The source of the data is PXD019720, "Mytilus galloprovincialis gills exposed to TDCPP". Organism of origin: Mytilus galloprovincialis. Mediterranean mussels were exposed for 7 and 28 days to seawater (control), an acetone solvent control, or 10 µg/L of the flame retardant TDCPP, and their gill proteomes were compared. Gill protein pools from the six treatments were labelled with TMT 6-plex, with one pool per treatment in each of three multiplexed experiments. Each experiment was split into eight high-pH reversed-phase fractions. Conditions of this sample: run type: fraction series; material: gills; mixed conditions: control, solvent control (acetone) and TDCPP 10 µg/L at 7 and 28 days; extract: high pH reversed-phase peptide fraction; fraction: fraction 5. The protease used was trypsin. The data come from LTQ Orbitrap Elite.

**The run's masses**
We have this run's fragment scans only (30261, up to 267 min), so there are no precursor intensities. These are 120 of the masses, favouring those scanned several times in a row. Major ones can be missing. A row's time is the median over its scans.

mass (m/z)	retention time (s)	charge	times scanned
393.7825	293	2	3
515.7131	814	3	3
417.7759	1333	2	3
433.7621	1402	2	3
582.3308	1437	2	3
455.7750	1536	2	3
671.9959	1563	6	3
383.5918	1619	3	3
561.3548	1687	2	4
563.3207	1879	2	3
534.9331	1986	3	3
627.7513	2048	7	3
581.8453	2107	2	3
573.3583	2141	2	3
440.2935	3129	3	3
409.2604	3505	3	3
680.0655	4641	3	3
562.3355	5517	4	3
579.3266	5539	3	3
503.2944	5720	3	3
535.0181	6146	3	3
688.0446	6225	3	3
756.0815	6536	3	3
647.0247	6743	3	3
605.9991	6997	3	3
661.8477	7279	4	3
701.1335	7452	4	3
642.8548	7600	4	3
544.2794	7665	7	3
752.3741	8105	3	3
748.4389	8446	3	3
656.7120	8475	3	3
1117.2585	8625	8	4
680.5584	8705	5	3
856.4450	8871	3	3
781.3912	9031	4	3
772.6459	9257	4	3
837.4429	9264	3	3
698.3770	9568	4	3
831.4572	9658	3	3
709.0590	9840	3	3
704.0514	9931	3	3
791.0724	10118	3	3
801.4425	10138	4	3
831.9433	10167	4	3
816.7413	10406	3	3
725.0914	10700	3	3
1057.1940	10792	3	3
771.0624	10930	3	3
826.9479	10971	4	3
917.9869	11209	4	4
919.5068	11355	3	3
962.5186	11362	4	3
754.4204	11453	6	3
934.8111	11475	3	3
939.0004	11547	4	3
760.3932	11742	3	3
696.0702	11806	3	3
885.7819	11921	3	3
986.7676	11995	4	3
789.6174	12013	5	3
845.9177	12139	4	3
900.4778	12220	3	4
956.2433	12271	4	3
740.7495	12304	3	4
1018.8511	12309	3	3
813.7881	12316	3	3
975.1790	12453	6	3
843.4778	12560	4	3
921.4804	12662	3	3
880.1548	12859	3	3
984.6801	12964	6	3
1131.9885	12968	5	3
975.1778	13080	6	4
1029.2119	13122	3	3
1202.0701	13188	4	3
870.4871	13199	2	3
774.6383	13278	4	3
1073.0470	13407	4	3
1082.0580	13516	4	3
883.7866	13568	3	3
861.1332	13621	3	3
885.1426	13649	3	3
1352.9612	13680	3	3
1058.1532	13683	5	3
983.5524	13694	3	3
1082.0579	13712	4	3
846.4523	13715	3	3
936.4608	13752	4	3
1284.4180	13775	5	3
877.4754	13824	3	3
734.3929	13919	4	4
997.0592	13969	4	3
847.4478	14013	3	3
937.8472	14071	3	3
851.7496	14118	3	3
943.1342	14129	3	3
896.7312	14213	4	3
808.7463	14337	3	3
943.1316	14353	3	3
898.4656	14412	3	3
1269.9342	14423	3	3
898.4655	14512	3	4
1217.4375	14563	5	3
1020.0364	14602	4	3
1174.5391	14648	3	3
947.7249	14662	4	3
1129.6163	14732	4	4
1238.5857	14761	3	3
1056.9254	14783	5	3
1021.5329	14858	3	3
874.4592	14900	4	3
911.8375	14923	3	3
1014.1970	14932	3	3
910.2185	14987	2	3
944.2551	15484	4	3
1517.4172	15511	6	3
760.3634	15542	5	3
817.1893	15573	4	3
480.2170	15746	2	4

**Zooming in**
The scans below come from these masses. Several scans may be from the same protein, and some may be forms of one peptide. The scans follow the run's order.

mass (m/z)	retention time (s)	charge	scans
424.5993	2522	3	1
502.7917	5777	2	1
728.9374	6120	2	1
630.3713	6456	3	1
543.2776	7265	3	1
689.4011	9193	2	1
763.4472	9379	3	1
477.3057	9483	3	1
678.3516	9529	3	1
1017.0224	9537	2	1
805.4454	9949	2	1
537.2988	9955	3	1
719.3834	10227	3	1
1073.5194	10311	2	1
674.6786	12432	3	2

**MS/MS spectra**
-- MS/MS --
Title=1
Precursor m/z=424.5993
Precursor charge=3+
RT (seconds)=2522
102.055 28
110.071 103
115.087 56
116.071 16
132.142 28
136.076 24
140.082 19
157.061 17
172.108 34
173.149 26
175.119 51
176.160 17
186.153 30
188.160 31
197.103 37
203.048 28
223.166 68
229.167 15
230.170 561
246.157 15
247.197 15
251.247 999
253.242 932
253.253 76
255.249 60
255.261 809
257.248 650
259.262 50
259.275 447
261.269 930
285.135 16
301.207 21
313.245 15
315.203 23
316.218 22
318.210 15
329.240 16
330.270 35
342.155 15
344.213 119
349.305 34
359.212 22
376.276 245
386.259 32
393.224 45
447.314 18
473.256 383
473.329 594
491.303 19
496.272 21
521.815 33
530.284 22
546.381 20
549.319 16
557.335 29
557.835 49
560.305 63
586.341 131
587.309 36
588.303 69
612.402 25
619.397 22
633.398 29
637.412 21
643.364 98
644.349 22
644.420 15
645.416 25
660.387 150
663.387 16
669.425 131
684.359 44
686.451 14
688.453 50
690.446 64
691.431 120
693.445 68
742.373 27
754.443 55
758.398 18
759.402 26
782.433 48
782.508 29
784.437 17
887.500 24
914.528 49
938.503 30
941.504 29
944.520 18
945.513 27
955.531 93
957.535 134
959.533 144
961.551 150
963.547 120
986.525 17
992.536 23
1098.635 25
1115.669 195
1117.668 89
Rank 1: (tmt)-NELGRPK(tmt) 0.90
Assignments: 376.276 y1 | 473.329 y2 | 686.451 y4 | 344.213 b1 | 473.256 b2 | 586.341 b3 | 643.364 b4 | 612.402 y3-NH3 | 669.425 y4-NH3 | 782.508 y5-NH3 | 782.433 b5-NH3 | 316.218 a1 | 102.055 imm. E | 230.170 whole tag

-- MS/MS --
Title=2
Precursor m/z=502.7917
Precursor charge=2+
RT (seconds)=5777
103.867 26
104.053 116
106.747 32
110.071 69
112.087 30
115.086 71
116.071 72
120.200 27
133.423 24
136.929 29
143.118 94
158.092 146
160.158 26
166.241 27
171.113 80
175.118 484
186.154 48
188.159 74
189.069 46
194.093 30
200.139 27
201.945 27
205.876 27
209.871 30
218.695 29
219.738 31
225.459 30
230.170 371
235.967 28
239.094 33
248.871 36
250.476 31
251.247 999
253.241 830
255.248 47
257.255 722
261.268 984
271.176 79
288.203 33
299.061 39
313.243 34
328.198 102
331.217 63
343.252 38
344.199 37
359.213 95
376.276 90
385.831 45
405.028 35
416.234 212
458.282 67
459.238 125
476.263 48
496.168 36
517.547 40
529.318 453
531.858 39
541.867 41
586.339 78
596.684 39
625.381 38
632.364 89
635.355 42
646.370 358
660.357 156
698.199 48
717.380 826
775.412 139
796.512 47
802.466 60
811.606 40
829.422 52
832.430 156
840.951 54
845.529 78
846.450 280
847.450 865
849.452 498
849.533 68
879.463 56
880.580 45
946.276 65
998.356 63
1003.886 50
Rank 1: (tmt)-EGIMGLR 0.98
Assignments: 175.118 y1 | 288.203 y2 | 476.263 y4 | 646.370 y6 | 359.213 b1 | 416.234 b2 | 529.318 b3 | 660.357 b4 | 717.380 b5 | 158.092 y1-NH3 | 271.176 y2-NH3 | 328.198 y3-NH3 | 459.238 y4-NH3 | 331.217 a1 | 632.364 a4 | 104.053 imm. M | 112.087 imm. R-NH3 | 230.170 whole tag

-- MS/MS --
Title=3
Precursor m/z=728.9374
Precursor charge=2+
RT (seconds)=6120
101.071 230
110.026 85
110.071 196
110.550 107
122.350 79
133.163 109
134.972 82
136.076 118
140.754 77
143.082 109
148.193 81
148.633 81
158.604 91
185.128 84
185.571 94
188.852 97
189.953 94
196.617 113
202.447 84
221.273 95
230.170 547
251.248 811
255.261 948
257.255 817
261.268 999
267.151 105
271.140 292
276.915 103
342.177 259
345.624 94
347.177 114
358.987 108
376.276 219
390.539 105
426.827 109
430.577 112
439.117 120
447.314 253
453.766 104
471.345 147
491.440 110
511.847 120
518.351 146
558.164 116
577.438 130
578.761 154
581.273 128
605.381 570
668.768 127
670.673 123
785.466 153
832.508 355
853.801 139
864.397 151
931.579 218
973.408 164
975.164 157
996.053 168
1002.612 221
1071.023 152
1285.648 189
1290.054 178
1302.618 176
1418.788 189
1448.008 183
Rank 1: AAQALAVNISAAK(tmt) 0.99
Assignments: 376.276 y1 | 447.314 y2 | 518.351 y3 | 605.381 y4 | 832.508 y6 | 931.579 y7 | 1002.612 y8 | 143.082 b2 | 271.140 b3 | 342.177 b4 | 101.071 imm. Q | 230.170 whole tag

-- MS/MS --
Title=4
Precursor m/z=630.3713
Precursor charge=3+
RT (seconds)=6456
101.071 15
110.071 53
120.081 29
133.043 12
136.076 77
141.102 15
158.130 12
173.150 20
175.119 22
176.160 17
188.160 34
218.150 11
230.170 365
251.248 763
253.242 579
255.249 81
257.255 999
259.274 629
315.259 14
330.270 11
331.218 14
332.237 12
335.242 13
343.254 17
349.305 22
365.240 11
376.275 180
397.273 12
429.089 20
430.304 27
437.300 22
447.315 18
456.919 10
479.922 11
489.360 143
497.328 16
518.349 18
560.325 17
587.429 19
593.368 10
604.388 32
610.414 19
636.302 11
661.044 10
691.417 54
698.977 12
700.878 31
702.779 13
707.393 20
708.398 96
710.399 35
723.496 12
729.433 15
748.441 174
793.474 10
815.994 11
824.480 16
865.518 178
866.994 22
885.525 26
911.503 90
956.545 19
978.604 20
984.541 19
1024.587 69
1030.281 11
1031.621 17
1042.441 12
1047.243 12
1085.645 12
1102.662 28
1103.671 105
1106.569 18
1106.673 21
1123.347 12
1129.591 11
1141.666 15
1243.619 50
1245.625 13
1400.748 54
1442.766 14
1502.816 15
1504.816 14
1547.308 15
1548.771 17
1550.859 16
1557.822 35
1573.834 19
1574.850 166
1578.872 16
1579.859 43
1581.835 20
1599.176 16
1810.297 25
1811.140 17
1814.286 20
Rank 1: (tmt)-K(tmt)YDLYGSDIK(tmt) 0.99
Assignments: 376.275 y1 | 489.360 y2 | 604.388 y3 | 691.417 y4 | 748.441 y5 | 911.503 y6 | 1024.587 y7 | 587.429 b1 | 865.518 b3 | 978.604 b4 | 1141.666 b5 | 1400.748 b8 | 700.878 b8 2+ | 136.076 imm. Y | 230.170 whole tag

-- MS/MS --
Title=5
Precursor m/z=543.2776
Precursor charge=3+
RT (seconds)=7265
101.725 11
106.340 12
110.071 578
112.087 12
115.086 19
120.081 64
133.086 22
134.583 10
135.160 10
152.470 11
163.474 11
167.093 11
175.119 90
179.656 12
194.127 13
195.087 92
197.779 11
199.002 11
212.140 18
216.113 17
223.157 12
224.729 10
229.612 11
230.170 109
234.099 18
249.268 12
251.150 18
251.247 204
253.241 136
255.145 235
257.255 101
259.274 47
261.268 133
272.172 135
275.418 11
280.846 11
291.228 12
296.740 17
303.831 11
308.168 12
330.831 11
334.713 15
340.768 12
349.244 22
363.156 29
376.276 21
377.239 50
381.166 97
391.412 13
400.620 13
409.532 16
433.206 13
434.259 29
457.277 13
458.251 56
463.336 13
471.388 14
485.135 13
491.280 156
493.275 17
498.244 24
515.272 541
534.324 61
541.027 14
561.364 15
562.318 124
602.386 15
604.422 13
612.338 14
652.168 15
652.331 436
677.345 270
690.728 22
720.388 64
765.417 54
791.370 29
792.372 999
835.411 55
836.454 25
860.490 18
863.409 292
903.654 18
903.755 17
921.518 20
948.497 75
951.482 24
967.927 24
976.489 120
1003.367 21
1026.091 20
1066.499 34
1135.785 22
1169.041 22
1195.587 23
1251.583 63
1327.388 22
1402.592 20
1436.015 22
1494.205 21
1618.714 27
Rank 1: (tmt)-FGGADDALHGWPR 0.99
Assignments: 175.119 y1 | 272.172 y2 | 458.251 y3 | 515.272 y4 | 652.331 y5 | 765.417 y6 | 836.454 y7 | 951.482 y8 | 1066.499 y9 | 1251.583 y12 | 377.239 b1 | 434.259 b2 | 491.280 b3 | 562.318 b4 | 677.345 b5 | 792.372 b6 | 863.409 b7 | 976.489 b8 | 255.145 y2-NH3 | 498.244 y4-NH3 | 349.244 a1 | 534.324 a4 | 835.411 a7 | 948.497 a8 | 167.093 int. HG-CO | 195.087 int. HG | 223.157 int. LH-CO | 251.150 int. LH | 381.166 int. HGW | 110.071 imm. H | 112.087 imm. R-NH3 | 120.081 imm. F | 230.170 whole tag

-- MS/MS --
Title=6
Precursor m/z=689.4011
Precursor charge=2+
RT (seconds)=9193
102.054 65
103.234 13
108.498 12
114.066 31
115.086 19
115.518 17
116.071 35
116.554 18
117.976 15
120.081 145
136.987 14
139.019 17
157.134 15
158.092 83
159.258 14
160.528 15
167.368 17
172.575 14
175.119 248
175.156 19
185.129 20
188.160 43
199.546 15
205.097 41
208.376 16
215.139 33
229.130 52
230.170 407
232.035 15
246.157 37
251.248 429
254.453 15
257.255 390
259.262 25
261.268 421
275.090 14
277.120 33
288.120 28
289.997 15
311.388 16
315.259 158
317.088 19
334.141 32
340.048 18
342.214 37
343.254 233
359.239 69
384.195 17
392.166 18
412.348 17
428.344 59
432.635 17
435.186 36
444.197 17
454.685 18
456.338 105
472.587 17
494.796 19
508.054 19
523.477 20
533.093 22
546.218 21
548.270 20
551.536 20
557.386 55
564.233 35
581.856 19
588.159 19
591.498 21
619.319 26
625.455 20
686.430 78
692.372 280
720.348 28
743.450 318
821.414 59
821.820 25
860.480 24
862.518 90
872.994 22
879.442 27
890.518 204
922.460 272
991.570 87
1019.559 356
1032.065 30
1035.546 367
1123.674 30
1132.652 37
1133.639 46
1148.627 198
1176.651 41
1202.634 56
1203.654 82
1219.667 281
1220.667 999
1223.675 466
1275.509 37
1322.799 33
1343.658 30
Rank 1: (tmt)-LITEGFELAR 0.99
Assignments: 175.119 y1 | 246.157 y2 | 359.239 y3 | 692.372 y6 | 821.414 y7 | 922.460 y8 | 1035.546 y9 | 343.254 b1 | 456.338 b2 | 557.386 b3 | 686.430 b4 | 743.450 b5 | 890.518 b6 | 1019.559 b7 | 1132.652 b8 | 158.092 y1-NH3 | 229.130 y2-NH3 | 342.214 y3-NH3 | 315.259 a1 | 428.344 a2 | 862.518 a6 | 991.570 a7 | 288.120 int. TEG | 334.141 int. EGF | 435.186 int. TEGF | 102.054 imm. E | 120.081 imm. F | 230.170 whole tag

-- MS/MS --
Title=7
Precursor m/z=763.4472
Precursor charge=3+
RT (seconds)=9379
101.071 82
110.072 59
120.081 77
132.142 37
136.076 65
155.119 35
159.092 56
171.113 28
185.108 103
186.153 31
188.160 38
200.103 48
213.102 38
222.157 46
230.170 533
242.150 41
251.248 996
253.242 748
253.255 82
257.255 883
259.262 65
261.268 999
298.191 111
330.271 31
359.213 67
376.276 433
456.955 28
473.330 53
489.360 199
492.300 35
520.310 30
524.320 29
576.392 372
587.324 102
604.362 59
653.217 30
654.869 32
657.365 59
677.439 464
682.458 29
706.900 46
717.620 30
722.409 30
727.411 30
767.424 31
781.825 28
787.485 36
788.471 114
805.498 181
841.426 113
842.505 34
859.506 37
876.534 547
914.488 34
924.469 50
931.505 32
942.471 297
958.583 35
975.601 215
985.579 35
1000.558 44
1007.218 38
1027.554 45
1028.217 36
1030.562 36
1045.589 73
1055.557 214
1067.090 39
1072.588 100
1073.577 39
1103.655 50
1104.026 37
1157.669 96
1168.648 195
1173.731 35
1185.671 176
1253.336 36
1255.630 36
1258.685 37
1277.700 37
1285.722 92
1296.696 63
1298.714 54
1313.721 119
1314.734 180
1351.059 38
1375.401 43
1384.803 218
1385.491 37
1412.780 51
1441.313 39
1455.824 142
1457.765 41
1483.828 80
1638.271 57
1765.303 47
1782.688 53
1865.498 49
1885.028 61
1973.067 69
Rank 1: (tmt)-EIDRDTLIQVAQTSLK(tmt) 0.99
Assignments: 376.276 y1 | 489.360 y2 | 576.392 y3 | 677.439 y4 | 805.498 y5 | 876.534 y6 | 975.601 y7 | 1103.655 y8 | 359.213 b1 | 587.324 b3 | 1072.588 b7 | 1185.671 b8 | 1313.721 b9 | 657.365 b9 2+ | 706.900 b10 2+ | 1483.828 b11 | 787.485 y5-H2O | 788.471 y5-NH3 | 859.506 y6-NH3 | 958.583 y7-NH3 | 842.505 y13-H2O 2+ | 841.426 b5-NH3 | 942.471 b6-NH3 | 1055.557 b7-NH3 | 1168.648 b8-NH3 | 1296.696 b9-NH3 | 1157.669 a8 | 101.071 imm. Q | 230.170 whole tag | 1314.734 b9 iso1

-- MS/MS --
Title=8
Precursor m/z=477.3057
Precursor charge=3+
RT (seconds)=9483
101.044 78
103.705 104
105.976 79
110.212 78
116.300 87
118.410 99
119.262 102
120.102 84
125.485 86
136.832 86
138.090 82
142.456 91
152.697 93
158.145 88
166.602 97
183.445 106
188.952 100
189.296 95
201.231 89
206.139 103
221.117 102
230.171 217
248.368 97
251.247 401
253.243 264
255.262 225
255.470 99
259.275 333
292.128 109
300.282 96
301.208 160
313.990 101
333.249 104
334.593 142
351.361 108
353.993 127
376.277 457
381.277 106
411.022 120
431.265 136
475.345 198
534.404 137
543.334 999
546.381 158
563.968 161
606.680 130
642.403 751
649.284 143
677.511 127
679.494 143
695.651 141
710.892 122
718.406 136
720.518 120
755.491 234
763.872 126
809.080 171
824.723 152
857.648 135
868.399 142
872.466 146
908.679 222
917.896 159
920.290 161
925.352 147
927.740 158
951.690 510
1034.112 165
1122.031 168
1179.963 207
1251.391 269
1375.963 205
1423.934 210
Rank 1: (tmt)-ALEVLEAVK(tmt) 0.99
Assignments: 376.277 y1 | 475.345 y2 | 546.381 y3 | 301.208 b1 | 543.334 b3 | 642.403 b4 | 755.491 b5 | 230.171 whole tag

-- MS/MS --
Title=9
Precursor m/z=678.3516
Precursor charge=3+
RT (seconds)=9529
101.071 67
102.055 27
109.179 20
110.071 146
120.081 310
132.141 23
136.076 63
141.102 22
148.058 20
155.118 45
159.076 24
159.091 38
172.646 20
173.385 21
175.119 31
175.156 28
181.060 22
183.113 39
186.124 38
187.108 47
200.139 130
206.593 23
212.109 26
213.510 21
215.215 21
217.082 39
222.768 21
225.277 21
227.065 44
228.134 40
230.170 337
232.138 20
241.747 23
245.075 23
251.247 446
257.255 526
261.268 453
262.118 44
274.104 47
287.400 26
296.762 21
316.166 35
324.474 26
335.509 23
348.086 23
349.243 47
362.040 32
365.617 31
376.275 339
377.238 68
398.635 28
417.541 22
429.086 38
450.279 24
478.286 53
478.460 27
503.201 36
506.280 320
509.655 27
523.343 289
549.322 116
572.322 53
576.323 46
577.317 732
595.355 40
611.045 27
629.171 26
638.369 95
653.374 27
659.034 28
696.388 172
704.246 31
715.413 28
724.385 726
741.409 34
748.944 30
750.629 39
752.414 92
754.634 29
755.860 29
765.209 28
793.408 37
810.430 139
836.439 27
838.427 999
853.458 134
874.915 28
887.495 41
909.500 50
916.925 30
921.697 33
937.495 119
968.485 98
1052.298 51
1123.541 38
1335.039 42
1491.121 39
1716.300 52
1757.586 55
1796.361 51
Rank 1: (tmt)-FEAFNVQDTNDFK(tmt) 0.99
Assignments: 376.275 y1 | 523.343 y2 | 638.369 y3 | 752.414 y4 | 853.458 y5 | 968.485 y6 | 377.238 b1 | 506.280 b2 | 577.317 b3 | 724.385 b4 | 838.427 b5 | 937.495 b6 | 836.439 y5-NH3 | 349.243 a1 | 478.286 a2 | 549.322 a3 | 696.388 a4 | 810.430 a5 | 909.500 a6 | 200.139 int. VQ-CO | 217.082 int. DT | 228.134 int. VQ | 262.118 int. FN | 101.071 imm. Q | 102.055 imm. E | 120.081 imm. F | 230.170 whole tag

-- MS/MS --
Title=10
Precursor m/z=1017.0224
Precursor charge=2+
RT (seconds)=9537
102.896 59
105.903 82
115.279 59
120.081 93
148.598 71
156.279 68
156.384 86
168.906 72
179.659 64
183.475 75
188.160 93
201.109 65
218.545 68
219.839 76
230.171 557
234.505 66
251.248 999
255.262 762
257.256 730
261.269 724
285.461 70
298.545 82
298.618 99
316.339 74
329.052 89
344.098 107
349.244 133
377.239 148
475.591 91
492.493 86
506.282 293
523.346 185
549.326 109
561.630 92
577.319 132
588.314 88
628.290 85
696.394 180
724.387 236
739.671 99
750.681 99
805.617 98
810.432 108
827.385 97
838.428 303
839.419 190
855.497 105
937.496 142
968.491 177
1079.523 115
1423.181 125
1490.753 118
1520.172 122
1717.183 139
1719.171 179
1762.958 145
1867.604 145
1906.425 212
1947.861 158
Same neutral mass as scan 9, at another charge and at about the same time. Shared peaks include scan 9's b1, b2, b3, b4, b5, b6, y2 and y6.
Rank 1: (tmt)-FEAFNVQDTNDFK(tmt) 0.99
Assignments: 523.346 y2 | 968.491 y6 | 377.239 b1 | 506.282 b2 | 577.319 b3 | 724.387 b4 | 838.428 b5 | 937.496 b6 | 1079.523 y7-NH3 | 349.244 a1 | 549.326 a3 | 696.394 a4 | 810.432 a5 | 120.081 imm. F | 230.171 whole tag

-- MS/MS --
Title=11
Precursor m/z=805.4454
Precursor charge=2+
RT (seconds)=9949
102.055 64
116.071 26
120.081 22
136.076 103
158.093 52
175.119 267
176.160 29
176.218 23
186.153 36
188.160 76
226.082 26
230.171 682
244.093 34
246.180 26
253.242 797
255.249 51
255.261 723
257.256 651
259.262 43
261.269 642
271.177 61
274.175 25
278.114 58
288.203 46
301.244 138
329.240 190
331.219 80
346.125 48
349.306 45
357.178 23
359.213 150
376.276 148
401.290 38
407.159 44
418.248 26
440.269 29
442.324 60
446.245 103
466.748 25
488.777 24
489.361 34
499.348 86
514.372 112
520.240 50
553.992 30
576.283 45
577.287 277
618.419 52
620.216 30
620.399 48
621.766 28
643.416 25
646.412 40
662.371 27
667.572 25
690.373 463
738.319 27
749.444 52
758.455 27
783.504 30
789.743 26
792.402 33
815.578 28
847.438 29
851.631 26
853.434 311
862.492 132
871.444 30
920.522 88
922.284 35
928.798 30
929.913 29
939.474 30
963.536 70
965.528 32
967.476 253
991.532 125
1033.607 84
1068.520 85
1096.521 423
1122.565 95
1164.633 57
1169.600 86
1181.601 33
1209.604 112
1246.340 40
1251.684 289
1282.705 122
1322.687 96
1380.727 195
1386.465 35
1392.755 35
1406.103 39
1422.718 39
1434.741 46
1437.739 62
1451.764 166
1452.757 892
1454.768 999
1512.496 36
Rank 1: (tmt)-ESMLYNELLLR 0.99
Assignments: 175.119 y1 | 288.203 y2 | 401.290 y3 | 514.372 y4 | 643.416 y5 | 920.522 y7 | 1033.607 y8 | 1251.684 y10 | 359.213 b1 | 446.245 b2 | 577.287 b3 | 690.373 b4 | 853.434 b5 | 967.476 b6 | 1096.521 b7 | 1209.604 b8 | 1322.687 b9 | 158.093 y1-NH3 | 271.177 y2-NH3 | 331.219 a1 | 418.248 a2 | 662.371 a4 | 1068.520 a7 | 357.178 int. NEL | 407.159 int. YNE | 520.240 int. LYNE | 102.055 imm. E | 136.076 imm. Y | 230.171 whole tag
Probably co-isolated: (tmt)-VLGFTDEMIK(tmt) (2+, m/z 805.97): 376.276 y1 | 442.324 b2 | 489.361 y2 | 499.348 b3 | 620.399 y3 | 646.412 b4 | 749.444 y4 | 862.492 b6 | 991.532 b7 | 1122.565 b8

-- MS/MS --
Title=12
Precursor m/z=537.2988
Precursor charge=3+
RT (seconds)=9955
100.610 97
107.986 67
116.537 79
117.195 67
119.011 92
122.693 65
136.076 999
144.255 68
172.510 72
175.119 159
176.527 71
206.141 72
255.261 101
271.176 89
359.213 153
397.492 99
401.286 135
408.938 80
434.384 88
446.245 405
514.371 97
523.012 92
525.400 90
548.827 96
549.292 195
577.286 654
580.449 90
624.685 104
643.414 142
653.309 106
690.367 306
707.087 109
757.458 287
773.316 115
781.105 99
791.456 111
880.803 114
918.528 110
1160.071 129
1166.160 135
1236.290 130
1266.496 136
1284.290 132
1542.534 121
The same neutral mass as scan 11, at another charge and at about the same time. Shared peaks include scan 11's b1, b2, b3, b4, y1, y3, y4 and y5.
Rank 1: (tmt)-ESMLYNELLLR 0.99
Assignments: 175.119 y1 | 401.286 y3 | 514.371 y4 | 643.414 y5 | 757.458 y6 | 359.213 b1 | 446.245 b2 | 577.286 b3 | 690.367 b4 | 271.176 y2-NH3 | 549.292 a3 | 136.076 imm. Y

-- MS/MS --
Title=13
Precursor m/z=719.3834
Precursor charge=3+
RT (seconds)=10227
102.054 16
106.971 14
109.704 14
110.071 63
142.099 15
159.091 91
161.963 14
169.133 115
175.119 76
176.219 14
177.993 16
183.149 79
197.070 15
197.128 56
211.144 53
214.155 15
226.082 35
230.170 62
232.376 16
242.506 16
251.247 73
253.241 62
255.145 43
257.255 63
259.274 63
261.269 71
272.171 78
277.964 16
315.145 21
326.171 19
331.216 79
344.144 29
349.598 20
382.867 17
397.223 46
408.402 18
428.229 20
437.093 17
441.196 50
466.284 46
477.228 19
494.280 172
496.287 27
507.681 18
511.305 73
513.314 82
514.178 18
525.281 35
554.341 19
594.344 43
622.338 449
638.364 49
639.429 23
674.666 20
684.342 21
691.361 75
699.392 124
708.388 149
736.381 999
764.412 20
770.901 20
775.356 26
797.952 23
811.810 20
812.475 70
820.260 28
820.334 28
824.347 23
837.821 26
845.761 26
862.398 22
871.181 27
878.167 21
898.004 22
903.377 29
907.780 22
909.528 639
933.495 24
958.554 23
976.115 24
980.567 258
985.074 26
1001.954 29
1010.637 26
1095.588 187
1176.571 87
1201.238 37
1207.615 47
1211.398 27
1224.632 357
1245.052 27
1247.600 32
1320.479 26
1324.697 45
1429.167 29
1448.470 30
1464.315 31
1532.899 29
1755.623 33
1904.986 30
Rank 1: (tmt)-TYQNPVEDAPLWQLPR 0.99
Assignments: 175.119 y1 | 272.171 y2 | 513.314 y4 | 699.392 y5 | 812.475 y6 | 909.528 y7 | 980.567 y8 | 1095.588 y9 | 1224.632 y10 | 331.216 b1 | 494.280 b2 | 622.338 b3 | 736.381 b4 | 1176.571 b8 | 1247.600 b9 | 255.145 y2-NH3 | 496.287 y4-NH3 | 1207.615 y10-NH3 | 466.284 a2 | 594.344 a3 | 708.388 a4 | 169.133 int. PV-CO | 183.149 int. PL-CO | 197.128 int. PV | 211.144 int. PL | 315.145 int. WQ | 326.171 int. PVE | 344.144 int. VED | 397.223 int. PLW | 428.229 int. LWQ | 441.196 int. PVED | 525.281 int. PLWQ | 638.364 int. PLWQL | 102.054 imm. E | 159.091 imm. W | 230.170 whole tag

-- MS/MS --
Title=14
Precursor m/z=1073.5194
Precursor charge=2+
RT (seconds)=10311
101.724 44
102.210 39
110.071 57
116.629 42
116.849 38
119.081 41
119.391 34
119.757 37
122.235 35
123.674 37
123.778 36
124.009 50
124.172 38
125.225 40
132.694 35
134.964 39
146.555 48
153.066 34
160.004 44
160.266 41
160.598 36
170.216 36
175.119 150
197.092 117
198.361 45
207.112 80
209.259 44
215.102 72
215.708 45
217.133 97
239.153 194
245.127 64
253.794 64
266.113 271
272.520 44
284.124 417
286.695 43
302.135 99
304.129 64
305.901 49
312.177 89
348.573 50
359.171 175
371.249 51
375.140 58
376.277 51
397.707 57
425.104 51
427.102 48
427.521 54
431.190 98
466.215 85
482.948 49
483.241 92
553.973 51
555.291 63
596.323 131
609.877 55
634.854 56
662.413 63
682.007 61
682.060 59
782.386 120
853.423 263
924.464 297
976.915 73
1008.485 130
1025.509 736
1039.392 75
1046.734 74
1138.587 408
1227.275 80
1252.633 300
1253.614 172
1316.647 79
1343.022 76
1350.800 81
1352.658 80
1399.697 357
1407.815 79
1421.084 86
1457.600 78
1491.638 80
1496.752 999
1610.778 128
Rank 1: (ac)-ATSFSNPFNLTAAGELGNHR 0.99
Assignments: 175.119 y1 | 312.177 y2 | 483.241 y4 | 596.323 y5 | 782.386 y7 | 853.423 y8 | 924.464 y9 | 1025.509 y10 | 1138.587 y11 | 1252.633 y12 | 1399.697 y13 | 1496.752 y14 | 1610.778 y15 | 215.102 b2 | 302.135 b3 | 466.215 y4-NH3 | 1008.485 y10-NH3 | 197.092 b2-H2O | 284.124 b3-H2O | 431.190 b4-H2O | 217.133 int. PF-CO | 245.127 int. PF | 359.171 int. NPF | 110.071 imm. H

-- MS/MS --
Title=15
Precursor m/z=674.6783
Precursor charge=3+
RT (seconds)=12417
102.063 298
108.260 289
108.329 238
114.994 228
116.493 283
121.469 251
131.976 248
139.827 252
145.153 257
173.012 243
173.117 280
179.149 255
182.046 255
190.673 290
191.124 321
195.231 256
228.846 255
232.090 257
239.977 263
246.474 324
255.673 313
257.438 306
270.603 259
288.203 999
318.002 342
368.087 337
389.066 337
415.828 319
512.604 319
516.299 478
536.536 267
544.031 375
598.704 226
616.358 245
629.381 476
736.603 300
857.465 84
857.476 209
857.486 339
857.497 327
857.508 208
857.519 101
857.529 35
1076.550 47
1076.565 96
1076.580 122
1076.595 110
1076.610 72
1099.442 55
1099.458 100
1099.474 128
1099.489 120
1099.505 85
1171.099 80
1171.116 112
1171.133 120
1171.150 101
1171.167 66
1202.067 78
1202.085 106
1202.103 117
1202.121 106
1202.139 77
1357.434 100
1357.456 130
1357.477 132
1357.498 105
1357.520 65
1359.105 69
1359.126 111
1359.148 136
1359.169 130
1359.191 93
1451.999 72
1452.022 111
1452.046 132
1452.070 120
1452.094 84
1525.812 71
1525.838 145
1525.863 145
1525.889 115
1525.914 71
Rank 1: (tmt)-QASILDMMNSAVEDLR 0.45; (tmt)-QASILDMMNSAVEDIR 0.45
Assignments (first sequence): 288.203 y2 | 516.299 b3 | 629.381 b4 | 857.497 b6

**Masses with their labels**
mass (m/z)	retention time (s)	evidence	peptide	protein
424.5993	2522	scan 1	(tmt)-NELGRPK(tmt)	Cilia- and flagella-associated protein 77 (A0A8B6FBL6)
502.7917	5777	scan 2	(tmt)-EGIMGLR	T-complex protein 1 subunit zeta (A0A8B6F9J1)
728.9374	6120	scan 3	AAQALAVNISAAK(tmt)	T-complex protein 1 subunit zeta (A0A8B6F9J1)
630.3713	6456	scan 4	(tmt)-K(tmt)YDLYGSDIK(tmt)	glutathione transferase (A0A8B6DSG8)
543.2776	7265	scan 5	(tmt)-FGGADDALHGWPR	Cilia- and flagella-associated protein 77 (A0A8B6FBL6)
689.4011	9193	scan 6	(tmt)-LITEGFELAR	T-complex protein 1 subunit zeta (A0A8B6F9J1)
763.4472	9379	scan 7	(tmt)-EIDRDTLIQVAQTSLK(tmt)	T-complex protein 1 subunit zeta (A0A8B6F9J1)
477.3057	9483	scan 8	(tmt)-ALEVLEAVK(tmt)	T-complex protein 1 subunit zeta (A0A8B6F9J1)
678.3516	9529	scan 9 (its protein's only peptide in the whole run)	(tmt)-FEAFNVQDTNDFK(tmt)	Thioredoxin 1 (A0A8B6E8Z9) (rests on one peptide)
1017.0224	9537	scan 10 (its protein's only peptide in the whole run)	(tmt)-FEAFNVQDTNDFK(tmt)	Thioredoxin 1 (A0A8B6E8Z9) (rests on one peptide)
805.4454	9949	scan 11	(tmt)-ESMLYNELLLR	Cilia- and flagella-associated protein 77 (A0A8B6FBL6)
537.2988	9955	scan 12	(tmt)-ESMLYNELLLR	Cilia- and flagella-associated protein 77 (A0A8B6FBL6)
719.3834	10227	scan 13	(tmt)-TYQNPVEDAPLWQLPR	Cilia- and flagella-associated protein 77 (A0A8B6FBL6)
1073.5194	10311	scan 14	(ac)-ATSFSNPFNLTAAGELGNHR	Cilia- and flagella-associated protein 77 (A0A8B6FBL6)
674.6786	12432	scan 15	(tmt)-QASILDMMNSAVEDLR (I or L uncertain)	glutathione transferase (A0A8B6DSG8)

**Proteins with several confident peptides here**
- Scans 1, 5, 11, 12, 13 and 14: 5 peptides of Cilia- and flagella-associated protein 77 (MGAL_10B044027, A0A8B6FBL6). These scans cover residues 2-39, 62-74 and 208-223 of its 269 residues.
- Scans 2, 3, 6, 7 and 8: 5 peptides of T-complex protein 1 subunit zeta (MGAL_10B007667, A0A8B6F9J1). These scans cover residues 16-28, 118-127, 130-138, 142-157 and 308-314 of its 531 residues.
- Scans 4 and 15: 2 peptides of glutathione transferase (MGAL_10B017881, A0A8B6DSG8). These scans cover residues 75-100 of its 206 residues.